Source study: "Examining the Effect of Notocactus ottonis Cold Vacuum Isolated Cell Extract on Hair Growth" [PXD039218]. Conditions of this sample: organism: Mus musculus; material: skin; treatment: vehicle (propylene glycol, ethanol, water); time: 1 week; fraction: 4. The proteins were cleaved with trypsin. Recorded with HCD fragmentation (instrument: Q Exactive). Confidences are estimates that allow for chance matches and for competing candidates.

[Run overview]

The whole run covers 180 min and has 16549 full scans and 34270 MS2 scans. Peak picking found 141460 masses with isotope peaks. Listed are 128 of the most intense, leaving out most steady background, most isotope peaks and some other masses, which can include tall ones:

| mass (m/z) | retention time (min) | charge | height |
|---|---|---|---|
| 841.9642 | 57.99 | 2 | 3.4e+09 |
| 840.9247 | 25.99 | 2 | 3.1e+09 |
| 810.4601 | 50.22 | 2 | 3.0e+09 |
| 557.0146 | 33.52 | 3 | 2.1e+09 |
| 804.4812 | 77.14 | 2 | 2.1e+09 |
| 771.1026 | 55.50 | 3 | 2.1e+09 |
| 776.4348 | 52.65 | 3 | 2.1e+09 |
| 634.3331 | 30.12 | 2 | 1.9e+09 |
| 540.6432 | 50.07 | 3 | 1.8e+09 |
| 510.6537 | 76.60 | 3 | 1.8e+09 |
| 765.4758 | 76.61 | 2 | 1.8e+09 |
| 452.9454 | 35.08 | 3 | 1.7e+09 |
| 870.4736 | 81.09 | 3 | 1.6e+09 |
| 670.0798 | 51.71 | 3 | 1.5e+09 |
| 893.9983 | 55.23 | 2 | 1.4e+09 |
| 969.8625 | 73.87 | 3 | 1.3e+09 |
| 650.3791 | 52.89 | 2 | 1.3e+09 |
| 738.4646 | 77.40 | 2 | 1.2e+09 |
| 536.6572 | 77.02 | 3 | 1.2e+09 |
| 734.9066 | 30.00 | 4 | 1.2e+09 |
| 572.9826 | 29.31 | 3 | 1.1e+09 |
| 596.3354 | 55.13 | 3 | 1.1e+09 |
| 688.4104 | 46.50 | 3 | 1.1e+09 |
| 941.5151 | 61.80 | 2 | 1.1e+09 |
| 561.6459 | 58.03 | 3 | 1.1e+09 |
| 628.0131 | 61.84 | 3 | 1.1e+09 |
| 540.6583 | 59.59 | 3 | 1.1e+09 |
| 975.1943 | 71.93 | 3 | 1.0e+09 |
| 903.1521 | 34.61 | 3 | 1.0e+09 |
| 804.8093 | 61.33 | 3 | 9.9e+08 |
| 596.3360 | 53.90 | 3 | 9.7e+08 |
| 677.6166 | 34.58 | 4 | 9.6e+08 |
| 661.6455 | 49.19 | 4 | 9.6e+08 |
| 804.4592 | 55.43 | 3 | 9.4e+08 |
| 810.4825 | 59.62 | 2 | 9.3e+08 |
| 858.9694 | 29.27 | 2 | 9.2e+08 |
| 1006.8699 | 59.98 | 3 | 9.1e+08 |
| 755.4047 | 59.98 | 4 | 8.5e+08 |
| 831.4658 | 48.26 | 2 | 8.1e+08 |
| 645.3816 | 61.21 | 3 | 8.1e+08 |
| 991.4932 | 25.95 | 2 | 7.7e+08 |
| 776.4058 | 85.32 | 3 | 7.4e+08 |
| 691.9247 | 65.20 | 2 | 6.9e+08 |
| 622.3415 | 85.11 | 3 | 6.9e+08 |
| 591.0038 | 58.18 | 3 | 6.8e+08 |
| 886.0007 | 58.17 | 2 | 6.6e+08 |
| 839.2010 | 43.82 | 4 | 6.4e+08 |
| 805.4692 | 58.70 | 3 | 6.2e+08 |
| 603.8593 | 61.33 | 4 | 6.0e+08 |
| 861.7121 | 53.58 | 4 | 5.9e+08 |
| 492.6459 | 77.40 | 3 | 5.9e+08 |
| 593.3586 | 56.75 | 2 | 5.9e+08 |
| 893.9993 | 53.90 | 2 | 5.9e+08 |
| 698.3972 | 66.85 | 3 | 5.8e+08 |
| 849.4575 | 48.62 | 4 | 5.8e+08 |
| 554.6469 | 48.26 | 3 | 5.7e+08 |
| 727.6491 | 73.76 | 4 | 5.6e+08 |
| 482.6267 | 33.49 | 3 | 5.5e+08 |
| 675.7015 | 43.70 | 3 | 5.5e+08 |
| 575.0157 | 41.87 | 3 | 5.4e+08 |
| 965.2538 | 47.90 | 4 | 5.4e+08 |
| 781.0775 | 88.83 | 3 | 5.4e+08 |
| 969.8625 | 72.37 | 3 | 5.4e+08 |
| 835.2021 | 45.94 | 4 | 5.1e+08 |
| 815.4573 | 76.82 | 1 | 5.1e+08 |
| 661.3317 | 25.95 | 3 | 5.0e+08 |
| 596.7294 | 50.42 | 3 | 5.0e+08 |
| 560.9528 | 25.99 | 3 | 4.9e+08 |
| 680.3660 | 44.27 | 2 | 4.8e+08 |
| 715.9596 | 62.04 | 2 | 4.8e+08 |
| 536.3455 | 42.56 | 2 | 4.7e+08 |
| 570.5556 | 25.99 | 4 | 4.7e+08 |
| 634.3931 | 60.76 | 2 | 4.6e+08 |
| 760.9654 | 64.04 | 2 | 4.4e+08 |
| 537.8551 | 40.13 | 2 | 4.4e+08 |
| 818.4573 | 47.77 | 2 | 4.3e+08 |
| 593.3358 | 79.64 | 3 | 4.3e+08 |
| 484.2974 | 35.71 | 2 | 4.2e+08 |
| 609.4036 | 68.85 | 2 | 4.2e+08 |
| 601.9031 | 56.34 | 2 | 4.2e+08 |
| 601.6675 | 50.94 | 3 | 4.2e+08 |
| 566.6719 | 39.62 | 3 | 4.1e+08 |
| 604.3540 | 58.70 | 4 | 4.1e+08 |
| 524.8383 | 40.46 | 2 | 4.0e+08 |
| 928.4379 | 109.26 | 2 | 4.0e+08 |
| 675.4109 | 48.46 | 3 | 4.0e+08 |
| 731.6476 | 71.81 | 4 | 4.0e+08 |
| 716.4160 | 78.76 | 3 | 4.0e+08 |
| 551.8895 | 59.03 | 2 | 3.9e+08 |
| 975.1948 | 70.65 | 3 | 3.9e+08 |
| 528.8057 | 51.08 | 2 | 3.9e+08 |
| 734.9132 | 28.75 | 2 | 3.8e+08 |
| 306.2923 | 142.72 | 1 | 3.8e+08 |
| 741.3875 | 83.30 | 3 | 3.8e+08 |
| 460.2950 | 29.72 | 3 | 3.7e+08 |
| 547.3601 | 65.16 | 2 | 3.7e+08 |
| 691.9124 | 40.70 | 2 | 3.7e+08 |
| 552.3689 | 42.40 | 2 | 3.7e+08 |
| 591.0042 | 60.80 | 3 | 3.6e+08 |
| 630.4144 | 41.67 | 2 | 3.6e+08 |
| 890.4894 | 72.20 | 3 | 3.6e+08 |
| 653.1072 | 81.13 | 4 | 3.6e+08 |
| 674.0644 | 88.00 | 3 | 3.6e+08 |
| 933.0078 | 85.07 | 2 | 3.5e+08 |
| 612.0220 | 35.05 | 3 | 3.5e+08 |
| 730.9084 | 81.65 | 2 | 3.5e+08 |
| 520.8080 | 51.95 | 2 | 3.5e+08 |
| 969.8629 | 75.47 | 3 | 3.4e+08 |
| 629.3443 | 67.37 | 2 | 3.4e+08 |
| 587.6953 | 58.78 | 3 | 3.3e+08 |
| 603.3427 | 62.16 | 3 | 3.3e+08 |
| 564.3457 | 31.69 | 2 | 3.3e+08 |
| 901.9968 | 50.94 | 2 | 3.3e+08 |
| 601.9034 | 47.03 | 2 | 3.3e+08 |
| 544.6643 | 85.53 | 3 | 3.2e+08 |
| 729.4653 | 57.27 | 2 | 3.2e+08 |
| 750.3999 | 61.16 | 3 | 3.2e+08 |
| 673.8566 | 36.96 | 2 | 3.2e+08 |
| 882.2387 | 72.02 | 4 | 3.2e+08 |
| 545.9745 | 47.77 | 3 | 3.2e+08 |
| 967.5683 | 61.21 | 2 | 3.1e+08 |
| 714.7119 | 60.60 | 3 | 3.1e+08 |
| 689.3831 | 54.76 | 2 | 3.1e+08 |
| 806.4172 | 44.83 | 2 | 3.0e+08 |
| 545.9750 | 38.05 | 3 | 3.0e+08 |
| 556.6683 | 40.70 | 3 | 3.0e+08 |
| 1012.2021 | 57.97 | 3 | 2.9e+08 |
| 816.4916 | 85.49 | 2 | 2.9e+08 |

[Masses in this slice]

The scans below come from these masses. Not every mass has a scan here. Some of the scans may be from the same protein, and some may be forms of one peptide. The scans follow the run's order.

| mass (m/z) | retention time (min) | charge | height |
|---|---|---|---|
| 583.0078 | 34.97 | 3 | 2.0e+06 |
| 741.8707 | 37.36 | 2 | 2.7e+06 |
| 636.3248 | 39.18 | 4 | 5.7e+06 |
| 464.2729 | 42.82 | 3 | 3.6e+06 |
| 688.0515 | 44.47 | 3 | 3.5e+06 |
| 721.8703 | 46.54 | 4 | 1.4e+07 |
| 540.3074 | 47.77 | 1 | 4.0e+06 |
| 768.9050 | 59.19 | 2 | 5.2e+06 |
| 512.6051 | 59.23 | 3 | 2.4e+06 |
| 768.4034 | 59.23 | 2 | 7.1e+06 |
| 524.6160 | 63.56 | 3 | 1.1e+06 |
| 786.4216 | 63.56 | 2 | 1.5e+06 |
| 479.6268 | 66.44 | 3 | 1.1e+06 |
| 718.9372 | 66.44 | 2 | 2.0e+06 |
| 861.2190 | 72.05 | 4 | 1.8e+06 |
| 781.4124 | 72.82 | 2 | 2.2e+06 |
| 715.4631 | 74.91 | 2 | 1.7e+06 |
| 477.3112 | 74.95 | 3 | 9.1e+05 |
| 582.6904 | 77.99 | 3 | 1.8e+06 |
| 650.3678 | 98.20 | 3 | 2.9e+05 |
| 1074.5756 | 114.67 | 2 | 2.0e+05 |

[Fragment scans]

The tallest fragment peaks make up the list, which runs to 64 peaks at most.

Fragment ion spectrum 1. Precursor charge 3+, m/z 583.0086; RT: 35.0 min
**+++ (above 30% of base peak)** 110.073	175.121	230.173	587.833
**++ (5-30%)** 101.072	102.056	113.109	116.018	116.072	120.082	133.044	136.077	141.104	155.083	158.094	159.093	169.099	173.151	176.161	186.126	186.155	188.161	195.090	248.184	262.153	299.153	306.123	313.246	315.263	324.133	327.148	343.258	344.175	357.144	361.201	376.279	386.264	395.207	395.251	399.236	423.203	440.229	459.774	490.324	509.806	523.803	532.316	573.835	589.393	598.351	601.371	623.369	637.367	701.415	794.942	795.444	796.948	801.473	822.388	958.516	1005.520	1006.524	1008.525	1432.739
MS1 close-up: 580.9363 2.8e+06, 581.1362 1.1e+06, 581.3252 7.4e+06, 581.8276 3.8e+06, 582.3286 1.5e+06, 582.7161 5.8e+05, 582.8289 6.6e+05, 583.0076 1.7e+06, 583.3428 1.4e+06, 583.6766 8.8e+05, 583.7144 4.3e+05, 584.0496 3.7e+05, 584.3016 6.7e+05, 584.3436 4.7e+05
Likeliest peptide: [+229.1629]-SK[+229.1629]DEQQVIWR, very high
Fragment annotation: 101.072 [immonium Q], 102.056 [immonium E], 158.094 [y1-NH3], 159.093 [immonium W], 175.121 [y1], 230.173 [whole tag], 344.175 [y2-NH3], 361.201 [y2], 395.251 [b3(2+)], 459.774 [b4(2+)], 523.803 [b5(2+)], 587.833 [b6(2+)], 637.367 [b7(2+)], 701.415 [y5], 958.516 [y7]

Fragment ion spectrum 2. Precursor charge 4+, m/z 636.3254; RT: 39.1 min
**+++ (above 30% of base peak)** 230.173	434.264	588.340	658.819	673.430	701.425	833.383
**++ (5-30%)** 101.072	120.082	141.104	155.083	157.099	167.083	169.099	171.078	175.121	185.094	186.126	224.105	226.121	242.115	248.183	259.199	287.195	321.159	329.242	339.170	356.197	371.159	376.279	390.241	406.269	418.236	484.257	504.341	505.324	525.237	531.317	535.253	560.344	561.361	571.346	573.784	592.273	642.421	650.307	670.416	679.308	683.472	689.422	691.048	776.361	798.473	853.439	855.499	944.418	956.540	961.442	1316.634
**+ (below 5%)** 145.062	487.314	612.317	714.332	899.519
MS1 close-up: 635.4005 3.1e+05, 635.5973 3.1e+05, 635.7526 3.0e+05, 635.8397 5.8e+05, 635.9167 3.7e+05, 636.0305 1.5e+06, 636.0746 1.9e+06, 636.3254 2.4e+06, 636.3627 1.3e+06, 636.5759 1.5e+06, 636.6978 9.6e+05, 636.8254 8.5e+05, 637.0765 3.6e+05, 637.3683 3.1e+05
Likeliest peptide: no reliable match

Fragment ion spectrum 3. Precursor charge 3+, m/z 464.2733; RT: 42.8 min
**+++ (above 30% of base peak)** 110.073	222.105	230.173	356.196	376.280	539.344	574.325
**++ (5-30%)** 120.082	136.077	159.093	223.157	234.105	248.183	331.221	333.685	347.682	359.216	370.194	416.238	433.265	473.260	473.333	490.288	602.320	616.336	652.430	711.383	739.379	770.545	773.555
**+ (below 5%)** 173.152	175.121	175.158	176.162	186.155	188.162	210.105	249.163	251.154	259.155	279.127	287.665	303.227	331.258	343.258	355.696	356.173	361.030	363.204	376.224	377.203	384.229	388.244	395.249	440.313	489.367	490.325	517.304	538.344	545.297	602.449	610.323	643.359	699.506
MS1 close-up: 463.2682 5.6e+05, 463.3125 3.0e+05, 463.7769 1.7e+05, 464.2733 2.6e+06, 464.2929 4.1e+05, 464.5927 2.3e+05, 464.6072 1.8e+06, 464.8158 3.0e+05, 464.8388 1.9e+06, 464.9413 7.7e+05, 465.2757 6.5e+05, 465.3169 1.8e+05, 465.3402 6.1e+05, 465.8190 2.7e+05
Likeliest peptide: [+229.1629]-EGWHLYK[+229.1629], very high
Fragment annotation: 110.073 [immonium H], 136.077 [immonium Y], 159.093 [immonium W], 223.157 [HL-CO internal], 230.173 [whole tag], 251.154 [HL internal], 331.221 [a1], 359.216 [b1], 370.194 [b4(2+)], 376.280 [y1], 388.244 [a2], 395.249 [y4(2+)], 416.238 [b2], 539.344 [y2], 574.325 [a3], 602.320 [b3], 652.430 [y3], 711.383 [a4], 739.379 [b4]

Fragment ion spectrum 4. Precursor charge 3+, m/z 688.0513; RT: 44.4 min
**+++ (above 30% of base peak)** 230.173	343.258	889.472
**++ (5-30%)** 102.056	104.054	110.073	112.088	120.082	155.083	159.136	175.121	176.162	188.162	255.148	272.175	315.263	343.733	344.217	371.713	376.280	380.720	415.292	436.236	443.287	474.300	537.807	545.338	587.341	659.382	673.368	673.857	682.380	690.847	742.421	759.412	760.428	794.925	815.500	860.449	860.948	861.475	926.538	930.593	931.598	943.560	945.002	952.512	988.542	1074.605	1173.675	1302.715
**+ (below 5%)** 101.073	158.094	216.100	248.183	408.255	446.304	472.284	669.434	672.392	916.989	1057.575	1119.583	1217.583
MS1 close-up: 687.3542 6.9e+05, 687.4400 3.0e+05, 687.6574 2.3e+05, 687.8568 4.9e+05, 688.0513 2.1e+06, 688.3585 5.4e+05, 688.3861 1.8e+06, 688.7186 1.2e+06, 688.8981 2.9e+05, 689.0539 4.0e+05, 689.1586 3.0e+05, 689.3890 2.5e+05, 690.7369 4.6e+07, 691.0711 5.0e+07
Likeliest peptide: [+229.1629]-LMANTEVMQEGK[+229.1629]PR, very high
Fragment annotation: 101.073 [immonium Q], 102.056 [immonium E], 104.054 [immonium M], 112.088 [immonium R-NH3], 158.094 [y1-NH3], 175.121 [y1], 216.100 [NT internal], 230.173 [whole tag], 255.148 [y2-NH3], 272.175 [y2], 315.263 [a1], 343.258 [b1], 343.733 [y4(2+)], 408.255 [y5(2+)], 415.292 [GK[+229.1629] internal], 446.304 [a2], 472.284 [y6(2+)], 474.300 [b2], 537.807 [y7(2+)], 545.338 [b3], 587.341 [y8(2+)], 659.382 [b4], 669.434 [y4-NH3], 672.392 [QEGK[+229.1629] internal], 682.380 [precursor-NH3(3+)], 742.421 [b5-H2O], 759.412 [y11(2+)], 760.428 [b5], 794.925 [y12(2+)], 815.500 [y5], 860.449 [y13(2+)], 860.948 [y13(2+) 13C], 861.475 [a6], 889.472 [b6], 926.538 [y6-NH3], 943.560 [y6], 988.542 [b7], 1057.575 [y7-NH3], 1074.605 [y7], 1119.583 [b8], 1173.675 [y8], 1302.715 [y9]

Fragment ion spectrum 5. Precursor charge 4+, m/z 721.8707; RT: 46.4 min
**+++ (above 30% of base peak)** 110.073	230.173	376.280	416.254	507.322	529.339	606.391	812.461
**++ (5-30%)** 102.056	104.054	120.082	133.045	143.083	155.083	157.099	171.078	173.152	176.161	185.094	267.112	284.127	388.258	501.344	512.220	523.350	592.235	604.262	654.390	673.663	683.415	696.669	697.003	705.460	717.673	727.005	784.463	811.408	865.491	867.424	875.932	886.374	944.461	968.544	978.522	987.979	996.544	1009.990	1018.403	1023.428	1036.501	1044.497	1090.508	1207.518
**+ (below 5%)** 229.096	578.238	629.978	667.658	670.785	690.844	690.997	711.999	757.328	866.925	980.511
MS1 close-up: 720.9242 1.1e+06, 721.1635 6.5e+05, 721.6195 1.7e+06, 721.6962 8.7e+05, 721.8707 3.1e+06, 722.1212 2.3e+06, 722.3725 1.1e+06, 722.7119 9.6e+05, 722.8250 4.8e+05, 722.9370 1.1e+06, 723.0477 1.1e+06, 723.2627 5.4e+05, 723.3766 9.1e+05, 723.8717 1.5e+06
Likeliest peptide: [+229.1629]-WLPGEPSHENNRQEDC[+57.0215]VVMK[+229.1629] picked at isotope +1, very high
Fragment annotation: 102.056 [immonium E], 104.054 [immonium M], 110.073 [immonium H], 133.045 [immonium C(cam)], 155.083 [PG internal], 157.099 [PS-CO internal], 185.094 [PS internal], 229.096 [NN internal], 230.173 [whole tag], 267.112 [HE internal], 284.127 [PGE internal], 376.280 [y1], 388.258 [a1], 416.254 [b1], 501.344 [a2], 507.322 [y2], 529.339 [b2], 606.391 [y3], 629.978 [y13(3+)], 673.663 [b15(3+)], 683.415 [b4], 705.460 [y4], 727.005 [b16(3+)], 784.463 [a5], 811.408 [y11(2+)], 812.461 [b5], 865.491 [y5], 866.925 [y12-H2O(2+)], 867.424 [y12-NH3(2+)], 875.932 [y12(2+)], 944.461 [y13(2+)], 968.544 [a7], 980.511 [y6], 987.979 [y14(2+)], 996.544 [b7], 1009.990 [b15(2+)], 1036.501 [y15(2+)]

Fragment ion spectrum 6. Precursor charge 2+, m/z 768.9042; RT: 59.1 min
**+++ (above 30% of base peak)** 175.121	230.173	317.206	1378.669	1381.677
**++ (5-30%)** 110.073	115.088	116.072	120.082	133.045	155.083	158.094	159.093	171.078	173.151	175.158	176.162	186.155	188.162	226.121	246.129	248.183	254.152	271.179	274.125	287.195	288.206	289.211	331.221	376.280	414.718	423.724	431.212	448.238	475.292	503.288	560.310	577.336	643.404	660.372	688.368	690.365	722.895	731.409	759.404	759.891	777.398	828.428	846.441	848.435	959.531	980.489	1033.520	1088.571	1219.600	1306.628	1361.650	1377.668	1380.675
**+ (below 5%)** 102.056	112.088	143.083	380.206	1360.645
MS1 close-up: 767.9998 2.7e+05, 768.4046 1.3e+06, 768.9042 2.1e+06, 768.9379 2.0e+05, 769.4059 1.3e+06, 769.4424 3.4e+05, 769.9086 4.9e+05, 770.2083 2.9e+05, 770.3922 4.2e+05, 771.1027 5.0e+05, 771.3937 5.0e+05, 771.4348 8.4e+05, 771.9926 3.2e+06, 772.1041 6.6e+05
Likeliest peptide: [+229.1629]-SWGQASLEC[+57.0215]LR picked at isotope +1, very high
Fragment annotation: 102.056 [immonium E], 112.088 [immonium R-NH3], 133.045 [immonium C(cam)], 158.094 [y1-NH3], 159.093 [immonium W], 175.121 [y1], 230.173 [whole tag], 246.129 [C[+57.0215]L-CO internal], 271.179 [y2-NH3], 274.125 [C[+57.0215]L internal], 288.206 [y2], 289.211 [a1], 317.206 [b1], 431.212 [y3-NH3], 448.238 [y3], 475.292 [a2], 503.288 [b2], 560.310 [b3], 660.372 [a4], 688.368 [b4], 690.365 [y5], 731.409 [a5], 759.404 [b5], 759.891 [precursor-NH3(2+)], 777.398 [y6], 828.428 [b6-H2O], 846.441 [b6], 848.435 [y7], 959.531 [b7], 1033.520 [y9], 1088.571 [b8], 1219.600 [y10]

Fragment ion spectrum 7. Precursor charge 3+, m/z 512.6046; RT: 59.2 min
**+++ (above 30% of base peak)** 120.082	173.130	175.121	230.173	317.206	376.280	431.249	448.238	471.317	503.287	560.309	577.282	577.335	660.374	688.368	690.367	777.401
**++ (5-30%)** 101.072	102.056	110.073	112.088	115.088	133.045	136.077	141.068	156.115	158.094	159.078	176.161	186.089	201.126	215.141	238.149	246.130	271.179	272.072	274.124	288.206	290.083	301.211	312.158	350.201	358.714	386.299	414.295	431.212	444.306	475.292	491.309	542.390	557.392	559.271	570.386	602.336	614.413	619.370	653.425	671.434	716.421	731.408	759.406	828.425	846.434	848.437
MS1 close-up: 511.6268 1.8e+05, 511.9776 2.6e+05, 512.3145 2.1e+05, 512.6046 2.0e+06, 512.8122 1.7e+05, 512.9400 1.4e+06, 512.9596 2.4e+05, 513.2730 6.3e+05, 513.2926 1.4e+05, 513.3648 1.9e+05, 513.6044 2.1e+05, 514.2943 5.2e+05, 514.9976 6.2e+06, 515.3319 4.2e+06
Likeliest peptide: [+229.1629]-SWGQASLEC[+57.0215]LR, very high
Fragment annotation: 101.072 [immonium Q], 102.056 [immonium E], 112.088 [immonium R-NH3], 133.045 [immonium C(cam)], 141.068 [AS-H2O internal], 158.094 [y1-NH3], 159.078 [AS internal], 173.130 [SL-CO internal], 175.121 [y1], 186.089 [GQ internal], 201.126 [SL internal], 230.173 [whole tag], 246.130 [C[+57.0215]L-CO internal], 271.179 [y2-NH3], 272.072 [EC[+57.0215]-H2O internal], 274.124 [C[+57.0215]L internal], 288.206 [y2], 290.083 [EC[+57.0215] internal], 317.206 [b1], 431.212 [y3-NH3], 448.238 [y3], 475.292 [a2], 503.287 [b2], 559.271 [y4-H2O], 560.309 [b3], 577.282 [y4], 660.374 [a4], 688.368 [b4], 690.367 [y5], 731.408 [a5], 759.406 [b5], 777.401 [y6], 828.425 [b6-H2O], 846.434 [b6], 848.437 [y7]

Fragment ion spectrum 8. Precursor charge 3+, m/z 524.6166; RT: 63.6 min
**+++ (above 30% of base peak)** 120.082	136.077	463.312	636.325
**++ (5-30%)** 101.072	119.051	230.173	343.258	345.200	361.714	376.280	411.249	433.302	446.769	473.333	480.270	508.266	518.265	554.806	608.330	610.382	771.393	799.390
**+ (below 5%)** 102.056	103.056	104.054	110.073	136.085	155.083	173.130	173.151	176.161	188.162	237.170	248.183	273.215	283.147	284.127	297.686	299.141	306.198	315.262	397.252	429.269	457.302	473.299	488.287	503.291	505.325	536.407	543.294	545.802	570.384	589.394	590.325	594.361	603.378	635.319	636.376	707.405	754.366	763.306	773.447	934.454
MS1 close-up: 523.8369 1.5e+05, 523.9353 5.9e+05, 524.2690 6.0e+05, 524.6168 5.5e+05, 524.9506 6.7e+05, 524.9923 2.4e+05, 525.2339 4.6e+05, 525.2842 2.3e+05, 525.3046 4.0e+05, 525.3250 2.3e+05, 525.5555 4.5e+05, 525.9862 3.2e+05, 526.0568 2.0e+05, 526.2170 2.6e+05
Likeliest peptide: [+229.1629]-DYQYYFSK[+229.1629], very high
Fragment annotation: 101.072 [immonium Q], 120.082 [immonium F], 136.077 [immonium Y], 230.173 [whole tag], 345.200 [b1], 376.280 [y1], 463.312 [y2], 480.270 [a2], 508.266 [b2], 608.330 [a3], 610.382 [y3], 636.325 [b3], 771.393 [a4], 773.447 [y4], 799.390 [b4]

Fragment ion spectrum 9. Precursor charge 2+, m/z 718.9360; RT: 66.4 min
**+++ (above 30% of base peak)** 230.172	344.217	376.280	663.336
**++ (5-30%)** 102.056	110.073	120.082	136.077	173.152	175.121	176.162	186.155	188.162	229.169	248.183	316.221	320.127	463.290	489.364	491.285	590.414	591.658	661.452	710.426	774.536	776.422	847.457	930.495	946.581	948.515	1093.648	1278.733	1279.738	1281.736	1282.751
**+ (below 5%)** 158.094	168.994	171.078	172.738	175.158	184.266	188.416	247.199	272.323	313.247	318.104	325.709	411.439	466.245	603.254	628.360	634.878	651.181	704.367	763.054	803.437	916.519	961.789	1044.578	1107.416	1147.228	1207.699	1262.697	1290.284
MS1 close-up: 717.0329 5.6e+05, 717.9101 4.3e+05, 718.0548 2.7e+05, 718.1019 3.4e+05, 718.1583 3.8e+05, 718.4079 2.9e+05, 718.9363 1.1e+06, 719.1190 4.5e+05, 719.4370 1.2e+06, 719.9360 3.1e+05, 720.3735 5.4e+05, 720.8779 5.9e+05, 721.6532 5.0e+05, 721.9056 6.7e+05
Likeliest peptide: [+229.1629]-NFGDLATIK[+229.1629], very high
Fragment annotation: 120.082 [immonium F], 230.172 [whole tag], 316.221 [a1], 320.127 [FGD internal], 344.217 [b1], 376.280 [y1], 463.290 [a2], 489.364 [y2], 491.285 [b2], 590.414 [y3], 661.452 [y4], 663.336 [b4], 710.426 [precursor-NH3(2+)], 774.536 [y5], 776.422 [b5], 847.457 [b6], 930.495 [b7-H2O], 946.581 [y7], 948.515 [b7], 1044.578 [b8-NH3], 1093.648 [y8]

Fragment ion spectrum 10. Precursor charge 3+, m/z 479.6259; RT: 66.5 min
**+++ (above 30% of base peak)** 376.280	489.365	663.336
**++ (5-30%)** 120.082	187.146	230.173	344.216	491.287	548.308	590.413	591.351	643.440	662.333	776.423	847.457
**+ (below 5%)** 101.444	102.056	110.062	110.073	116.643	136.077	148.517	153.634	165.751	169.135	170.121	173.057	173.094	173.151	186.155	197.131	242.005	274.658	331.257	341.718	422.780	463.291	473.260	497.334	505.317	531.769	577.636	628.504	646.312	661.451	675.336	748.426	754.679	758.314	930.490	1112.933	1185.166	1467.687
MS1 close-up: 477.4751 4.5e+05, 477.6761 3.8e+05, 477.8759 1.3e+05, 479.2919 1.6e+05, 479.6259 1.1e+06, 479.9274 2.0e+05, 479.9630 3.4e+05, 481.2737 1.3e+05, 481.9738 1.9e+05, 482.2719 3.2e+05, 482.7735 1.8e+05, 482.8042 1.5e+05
Same neutral mass as scan 9, at another charge and at about the same time. Recurring here: that scan's b2, b4, b5, b6, y1, y2, y3 and y4.
Likeliest peptide: [+229.1629]-NFGDLATIK[+229.1629], very high
Fragment annotation: 120.082 [immonium F], 173.057 [GD internal], 173.094 [AT internal], 230.173 [whole tag], 344.216 [b1], 376.280 [y1], 463.291 [a2], 489.365 [y2], 491.287 [b2], 548.308 [b3], 590.413 [y3], 643.440 [y4-H2O], 646.312 [b4-NH3], 661.451 [y4], 663.336 [b4], 748.426 [a5], 776.423 [b5], 847.457 [b6], 930.490 [b7-H2O]

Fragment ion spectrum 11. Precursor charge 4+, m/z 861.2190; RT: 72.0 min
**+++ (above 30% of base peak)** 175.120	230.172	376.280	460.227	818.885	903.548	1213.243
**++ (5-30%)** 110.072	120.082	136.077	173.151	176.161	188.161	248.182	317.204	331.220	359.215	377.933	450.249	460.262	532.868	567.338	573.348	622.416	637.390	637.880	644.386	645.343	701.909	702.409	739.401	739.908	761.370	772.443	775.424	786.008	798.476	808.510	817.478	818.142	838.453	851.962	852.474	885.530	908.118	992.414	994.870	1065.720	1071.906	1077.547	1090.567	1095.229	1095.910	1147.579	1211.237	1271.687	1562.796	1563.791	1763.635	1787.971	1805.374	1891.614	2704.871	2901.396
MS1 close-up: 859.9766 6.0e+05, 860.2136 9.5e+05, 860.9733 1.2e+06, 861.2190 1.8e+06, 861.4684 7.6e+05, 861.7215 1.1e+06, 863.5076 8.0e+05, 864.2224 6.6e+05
Likeliest peptide: [+229.1629]-DDWSGSDGK[+229.1629]DDPIEVSK[+229.1629]DSVFVK[+229.1629], high
Fragment annotation: 120.082 [immonium F], 230.172 [whole tag], 317.204 [a1], 376.280 [y1], 460.227 [b2], 622.416 [y3], 645.343 [DGK[+229.1629]D internal], 761.370 [b10(2+)], 798.476 [y10(2+)], 808.510 [y5], 817.478 [y16(3+)], 818.885 [b11(2+)], 903.548 [y12(2+)], 992.414 [b7], 994.870 [y21(3+)]
Further peaks fit a co-eluting peptide: [+229.1629]-ETLAQLQQEFQR, 2+, precursor 860.48. Ions: 175.120 [y1], 450.249 [y3], 460.262 [b2], 573.348 [b3], 644.386 [b4], 772.443 [b5], 885.530 [b6]

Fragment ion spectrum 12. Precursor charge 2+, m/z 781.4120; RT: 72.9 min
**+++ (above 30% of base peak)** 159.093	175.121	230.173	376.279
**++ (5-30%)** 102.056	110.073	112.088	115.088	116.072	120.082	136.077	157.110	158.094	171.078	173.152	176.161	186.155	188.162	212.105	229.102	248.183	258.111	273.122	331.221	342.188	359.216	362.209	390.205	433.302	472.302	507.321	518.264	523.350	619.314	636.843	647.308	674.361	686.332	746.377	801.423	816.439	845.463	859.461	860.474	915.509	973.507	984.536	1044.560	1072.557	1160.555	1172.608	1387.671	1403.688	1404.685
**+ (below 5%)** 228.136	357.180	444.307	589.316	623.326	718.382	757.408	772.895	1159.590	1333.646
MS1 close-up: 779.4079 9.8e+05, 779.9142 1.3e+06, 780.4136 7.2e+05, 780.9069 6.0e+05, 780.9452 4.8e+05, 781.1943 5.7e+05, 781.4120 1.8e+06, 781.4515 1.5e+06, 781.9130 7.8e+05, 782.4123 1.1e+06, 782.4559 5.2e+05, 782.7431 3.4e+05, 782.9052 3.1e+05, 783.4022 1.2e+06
Likeliest peptide: [+229.1629]-C[+57.0215]QEVINWLDR, very high
Fragment annotation: 102.056 [immonium E], 112.088 [immonium R-NH3], 157.110 [y1-H2O], 158.094 [y1-NH3], 159.093 [immonium W], 175.121 [y1], 230.173 [whole tag], 273.122 [y2-NH3], 357.180 [QEV internal], 362.209 [a1], 390.205 [b1], 518.264 [b2], 589.316 [y4], 619.314 [a3], 647.308 [b3], 686.332 [y5-NH3], 718.382 [a4], 746.377 [b4], 772.895 [precursor-NH3(2+)], 816.439 [y6], 859.461 [b5], 915.509 [y7], 973.507 [b6], 1044.560 [y8], 1159.590 [b7], 1172.608 [y9]

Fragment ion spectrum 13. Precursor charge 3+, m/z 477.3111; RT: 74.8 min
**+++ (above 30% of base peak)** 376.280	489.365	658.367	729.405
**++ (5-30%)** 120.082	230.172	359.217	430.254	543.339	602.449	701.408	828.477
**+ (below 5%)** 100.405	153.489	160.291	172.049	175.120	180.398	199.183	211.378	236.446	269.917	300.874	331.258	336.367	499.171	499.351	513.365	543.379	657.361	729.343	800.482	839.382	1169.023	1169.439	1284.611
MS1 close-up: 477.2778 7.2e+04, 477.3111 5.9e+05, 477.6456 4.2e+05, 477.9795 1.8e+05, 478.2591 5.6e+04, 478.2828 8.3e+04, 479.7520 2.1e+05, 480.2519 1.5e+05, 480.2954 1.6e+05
Likeliest peptide: [+229.1629]-EALDAVLIK[+229.1629], very high
Fragment annotation: 230.172 [whole tag], 359.217 [b1], 376.280 [y1], 430.254 [b2], 489.365 [y2], 543.339 [b3], 602.449 [y3], 658.367 [b4], 701.408 [a5], 729.405 [b5], 800.482 [a6], 828.477 [b6]

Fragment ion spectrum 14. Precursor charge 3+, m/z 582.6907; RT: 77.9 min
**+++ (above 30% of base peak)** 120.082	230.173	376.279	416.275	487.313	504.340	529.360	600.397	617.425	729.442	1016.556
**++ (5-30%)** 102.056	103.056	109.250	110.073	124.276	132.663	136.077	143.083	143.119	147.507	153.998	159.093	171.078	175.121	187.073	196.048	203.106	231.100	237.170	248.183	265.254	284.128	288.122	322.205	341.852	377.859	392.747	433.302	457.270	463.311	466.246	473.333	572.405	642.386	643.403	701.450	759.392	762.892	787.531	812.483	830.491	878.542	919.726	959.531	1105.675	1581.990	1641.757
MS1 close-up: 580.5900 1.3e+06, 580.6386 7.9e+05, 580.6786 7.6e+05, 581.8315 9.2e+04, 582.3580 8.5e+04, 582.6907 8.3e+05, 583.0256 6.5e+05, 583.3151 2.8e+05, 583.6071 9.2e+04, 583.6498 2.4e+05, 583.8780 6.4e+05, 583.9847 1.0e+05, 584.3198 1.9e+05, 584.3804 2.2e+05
Likeliest peptide: [+229.1629]-SVLAETEGILQK[+229.1629], very high
Fragment annotation: 102.056 [immonium E], 187.073 [EG internal], 203.106 [ET-CO internal], 230.173 [whole tag], 231.100 [ET internal], 288.122 [TEG internal], 376.279 [y1], 416.275 [b2], 487.313 [y2-NH3], 504.340 [y2], 529.360 [b3], 572.405 [a4], 600.397 [b4], 617.425 [y3], 701.450 [a5], 729.442 [b5], 787.531 [y5], 812.483 [b6-H2O], 830.491 [b6], 959.531 [b7], 1016.556 [b8]

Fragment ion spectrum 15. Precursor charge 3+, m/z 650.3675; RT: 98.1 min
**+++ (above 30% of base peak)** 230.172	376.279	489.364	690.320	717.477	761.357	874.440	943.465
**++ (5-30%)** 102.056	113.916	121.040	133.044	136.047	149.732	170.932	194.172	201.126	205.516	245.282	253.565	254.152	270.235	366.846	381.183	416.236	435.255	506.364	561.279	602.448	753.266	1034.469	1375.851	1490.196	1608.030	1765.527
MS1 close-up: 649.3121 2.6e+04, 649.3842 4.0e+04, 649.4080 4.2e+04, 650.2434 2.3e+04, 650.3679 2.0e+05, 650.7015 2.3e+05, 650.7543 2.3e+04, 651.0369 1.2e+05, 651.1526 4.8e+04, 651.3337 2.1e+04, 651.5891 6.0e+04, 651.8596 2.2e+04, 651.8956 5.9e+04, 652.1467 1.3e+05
Likeliest peptide: [+229.1629]-SEDEALC[+57.0215]VVDLLK[+229.1629], very high
Fragment annotation: 102.056 [immonium E], 133.044 [immonium C(cam)], 230.172 [whole tag], 376.279 [y1], 489.364 [y2], 561.279 [b3], 602.448 [y3], 690.320 [b4], 717.477 [y4], 761.357 [b5], 874.440 [b6], 1034.469 [b7]

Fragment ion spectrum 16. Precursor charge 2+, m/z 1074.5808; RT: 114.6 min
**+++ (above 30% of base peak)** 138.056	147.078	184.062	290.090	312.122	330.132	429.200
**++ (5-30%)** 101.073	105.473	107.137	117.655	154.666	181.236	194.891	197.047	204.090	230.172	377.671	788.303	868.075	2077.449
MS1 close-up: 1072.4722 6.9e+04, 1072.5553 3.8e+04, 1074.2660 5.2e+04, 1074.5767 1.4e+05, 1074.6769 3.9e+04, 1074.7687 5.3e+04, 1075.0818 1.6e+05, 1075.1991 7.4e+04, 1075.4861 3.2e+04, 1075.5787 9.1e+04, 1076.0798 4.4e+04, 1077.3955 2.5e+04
Likeliest peptide: unidentified

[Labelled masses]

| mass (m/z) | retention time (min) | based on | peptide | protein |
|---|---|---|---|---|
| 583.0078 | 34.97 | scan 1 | [+229.1629]-SK[+229.1629]DEQQVIWR | Mrc1 |
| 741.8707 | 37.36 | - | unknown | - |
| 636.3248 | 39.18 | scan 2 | unknown | - |
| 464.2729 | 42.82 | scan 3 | [+229.1629]-EGWHLYK[+229.1629] | Mrc1 |
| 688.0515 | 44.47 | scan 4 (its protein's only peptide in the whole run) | [+229.1629]-LMANTEVMQEGK[+229.1629]PR | Casp14 (rests on one peptide) |
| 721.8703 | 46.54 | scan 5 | [+229.1629]-WLPGEPSHENNRQEDC[+57.0215]VVMK[+229.1629] picked at isotope +1 | Mrc1 |
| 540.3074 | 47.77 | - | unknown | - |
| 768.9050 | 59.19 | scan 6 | [+229.1629]-SWGQASLEC[+57.0215]LR picked at isotope +1 | Mrc1 |
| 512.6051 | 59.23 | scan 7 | [+229.1629]-SWGQASLEC[+57.0215]LR | Mrc1 |
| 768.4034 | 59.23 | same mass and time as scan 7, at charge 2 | [+229.1629]-SWGQASLEC[+57.0215]LR | Mrc1 |
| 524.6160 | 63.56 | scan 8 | [+229.1629]-DYQYYFSK[+229.1629] | Mrc1 |
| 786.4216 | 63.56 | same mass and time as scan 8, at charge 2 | [+229.1629]-DYQYYFSK[+229.1629] | Mrc1 |
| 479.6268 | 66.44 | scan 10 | [+229.1629]-NFGDLATIK[+229.1629] | Mrc1 |
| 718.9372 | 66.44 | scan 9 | [+229.1629]-NFGDLATIK[+229.1629] | Mrc1 |
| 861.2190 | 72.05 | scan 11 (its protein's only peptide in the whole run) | [+229.1629]-DDWSGSDGK[+229.1629]DDPIEVSK[+229.1629]DSVFVK[+229.1629] | Nup133 (rests on one peptide) |
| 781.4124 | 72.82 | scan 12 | [+229.1629]-C[+57.0215]QEVINWLDR | Hspa2 |
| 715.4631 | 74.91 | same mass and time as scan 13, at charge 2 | [+229.1629]-EALDAVLIK[+229.1629] | Phka1 |
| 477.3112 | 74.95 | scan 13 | [+229.1629]-EALDAVLIK[+229.1629] | Phka1 |
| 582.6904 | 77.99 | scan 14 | [+229.1629]-SVLAETEGILQK[+229.1629] | Ktn1 |
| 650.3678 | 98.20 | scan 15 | [+229.1629]-SEDEALC[+57.0215]VVDLLK[+229.1629] | Ktn1 |
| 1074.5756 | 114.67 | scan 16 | unknown | - |

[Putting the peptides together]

- Scans 1, 3, 5, 6, 7, 8, 9 and 10: 6 peptides of Macrophage mannose receptor 1 (Mrc1, Q61830, Mus musculus). These scans cover residues 448-467, 692-701, 809-816, 831-839, 946-952 and 1254-1264 of its 1456 residues.
- Scans 14 and 15: 2 peptides of Kinectin (Ktn1, Q61595, Mus musculus). These scans cover residues 300-312 and 1117-1128 of its 1327 residues.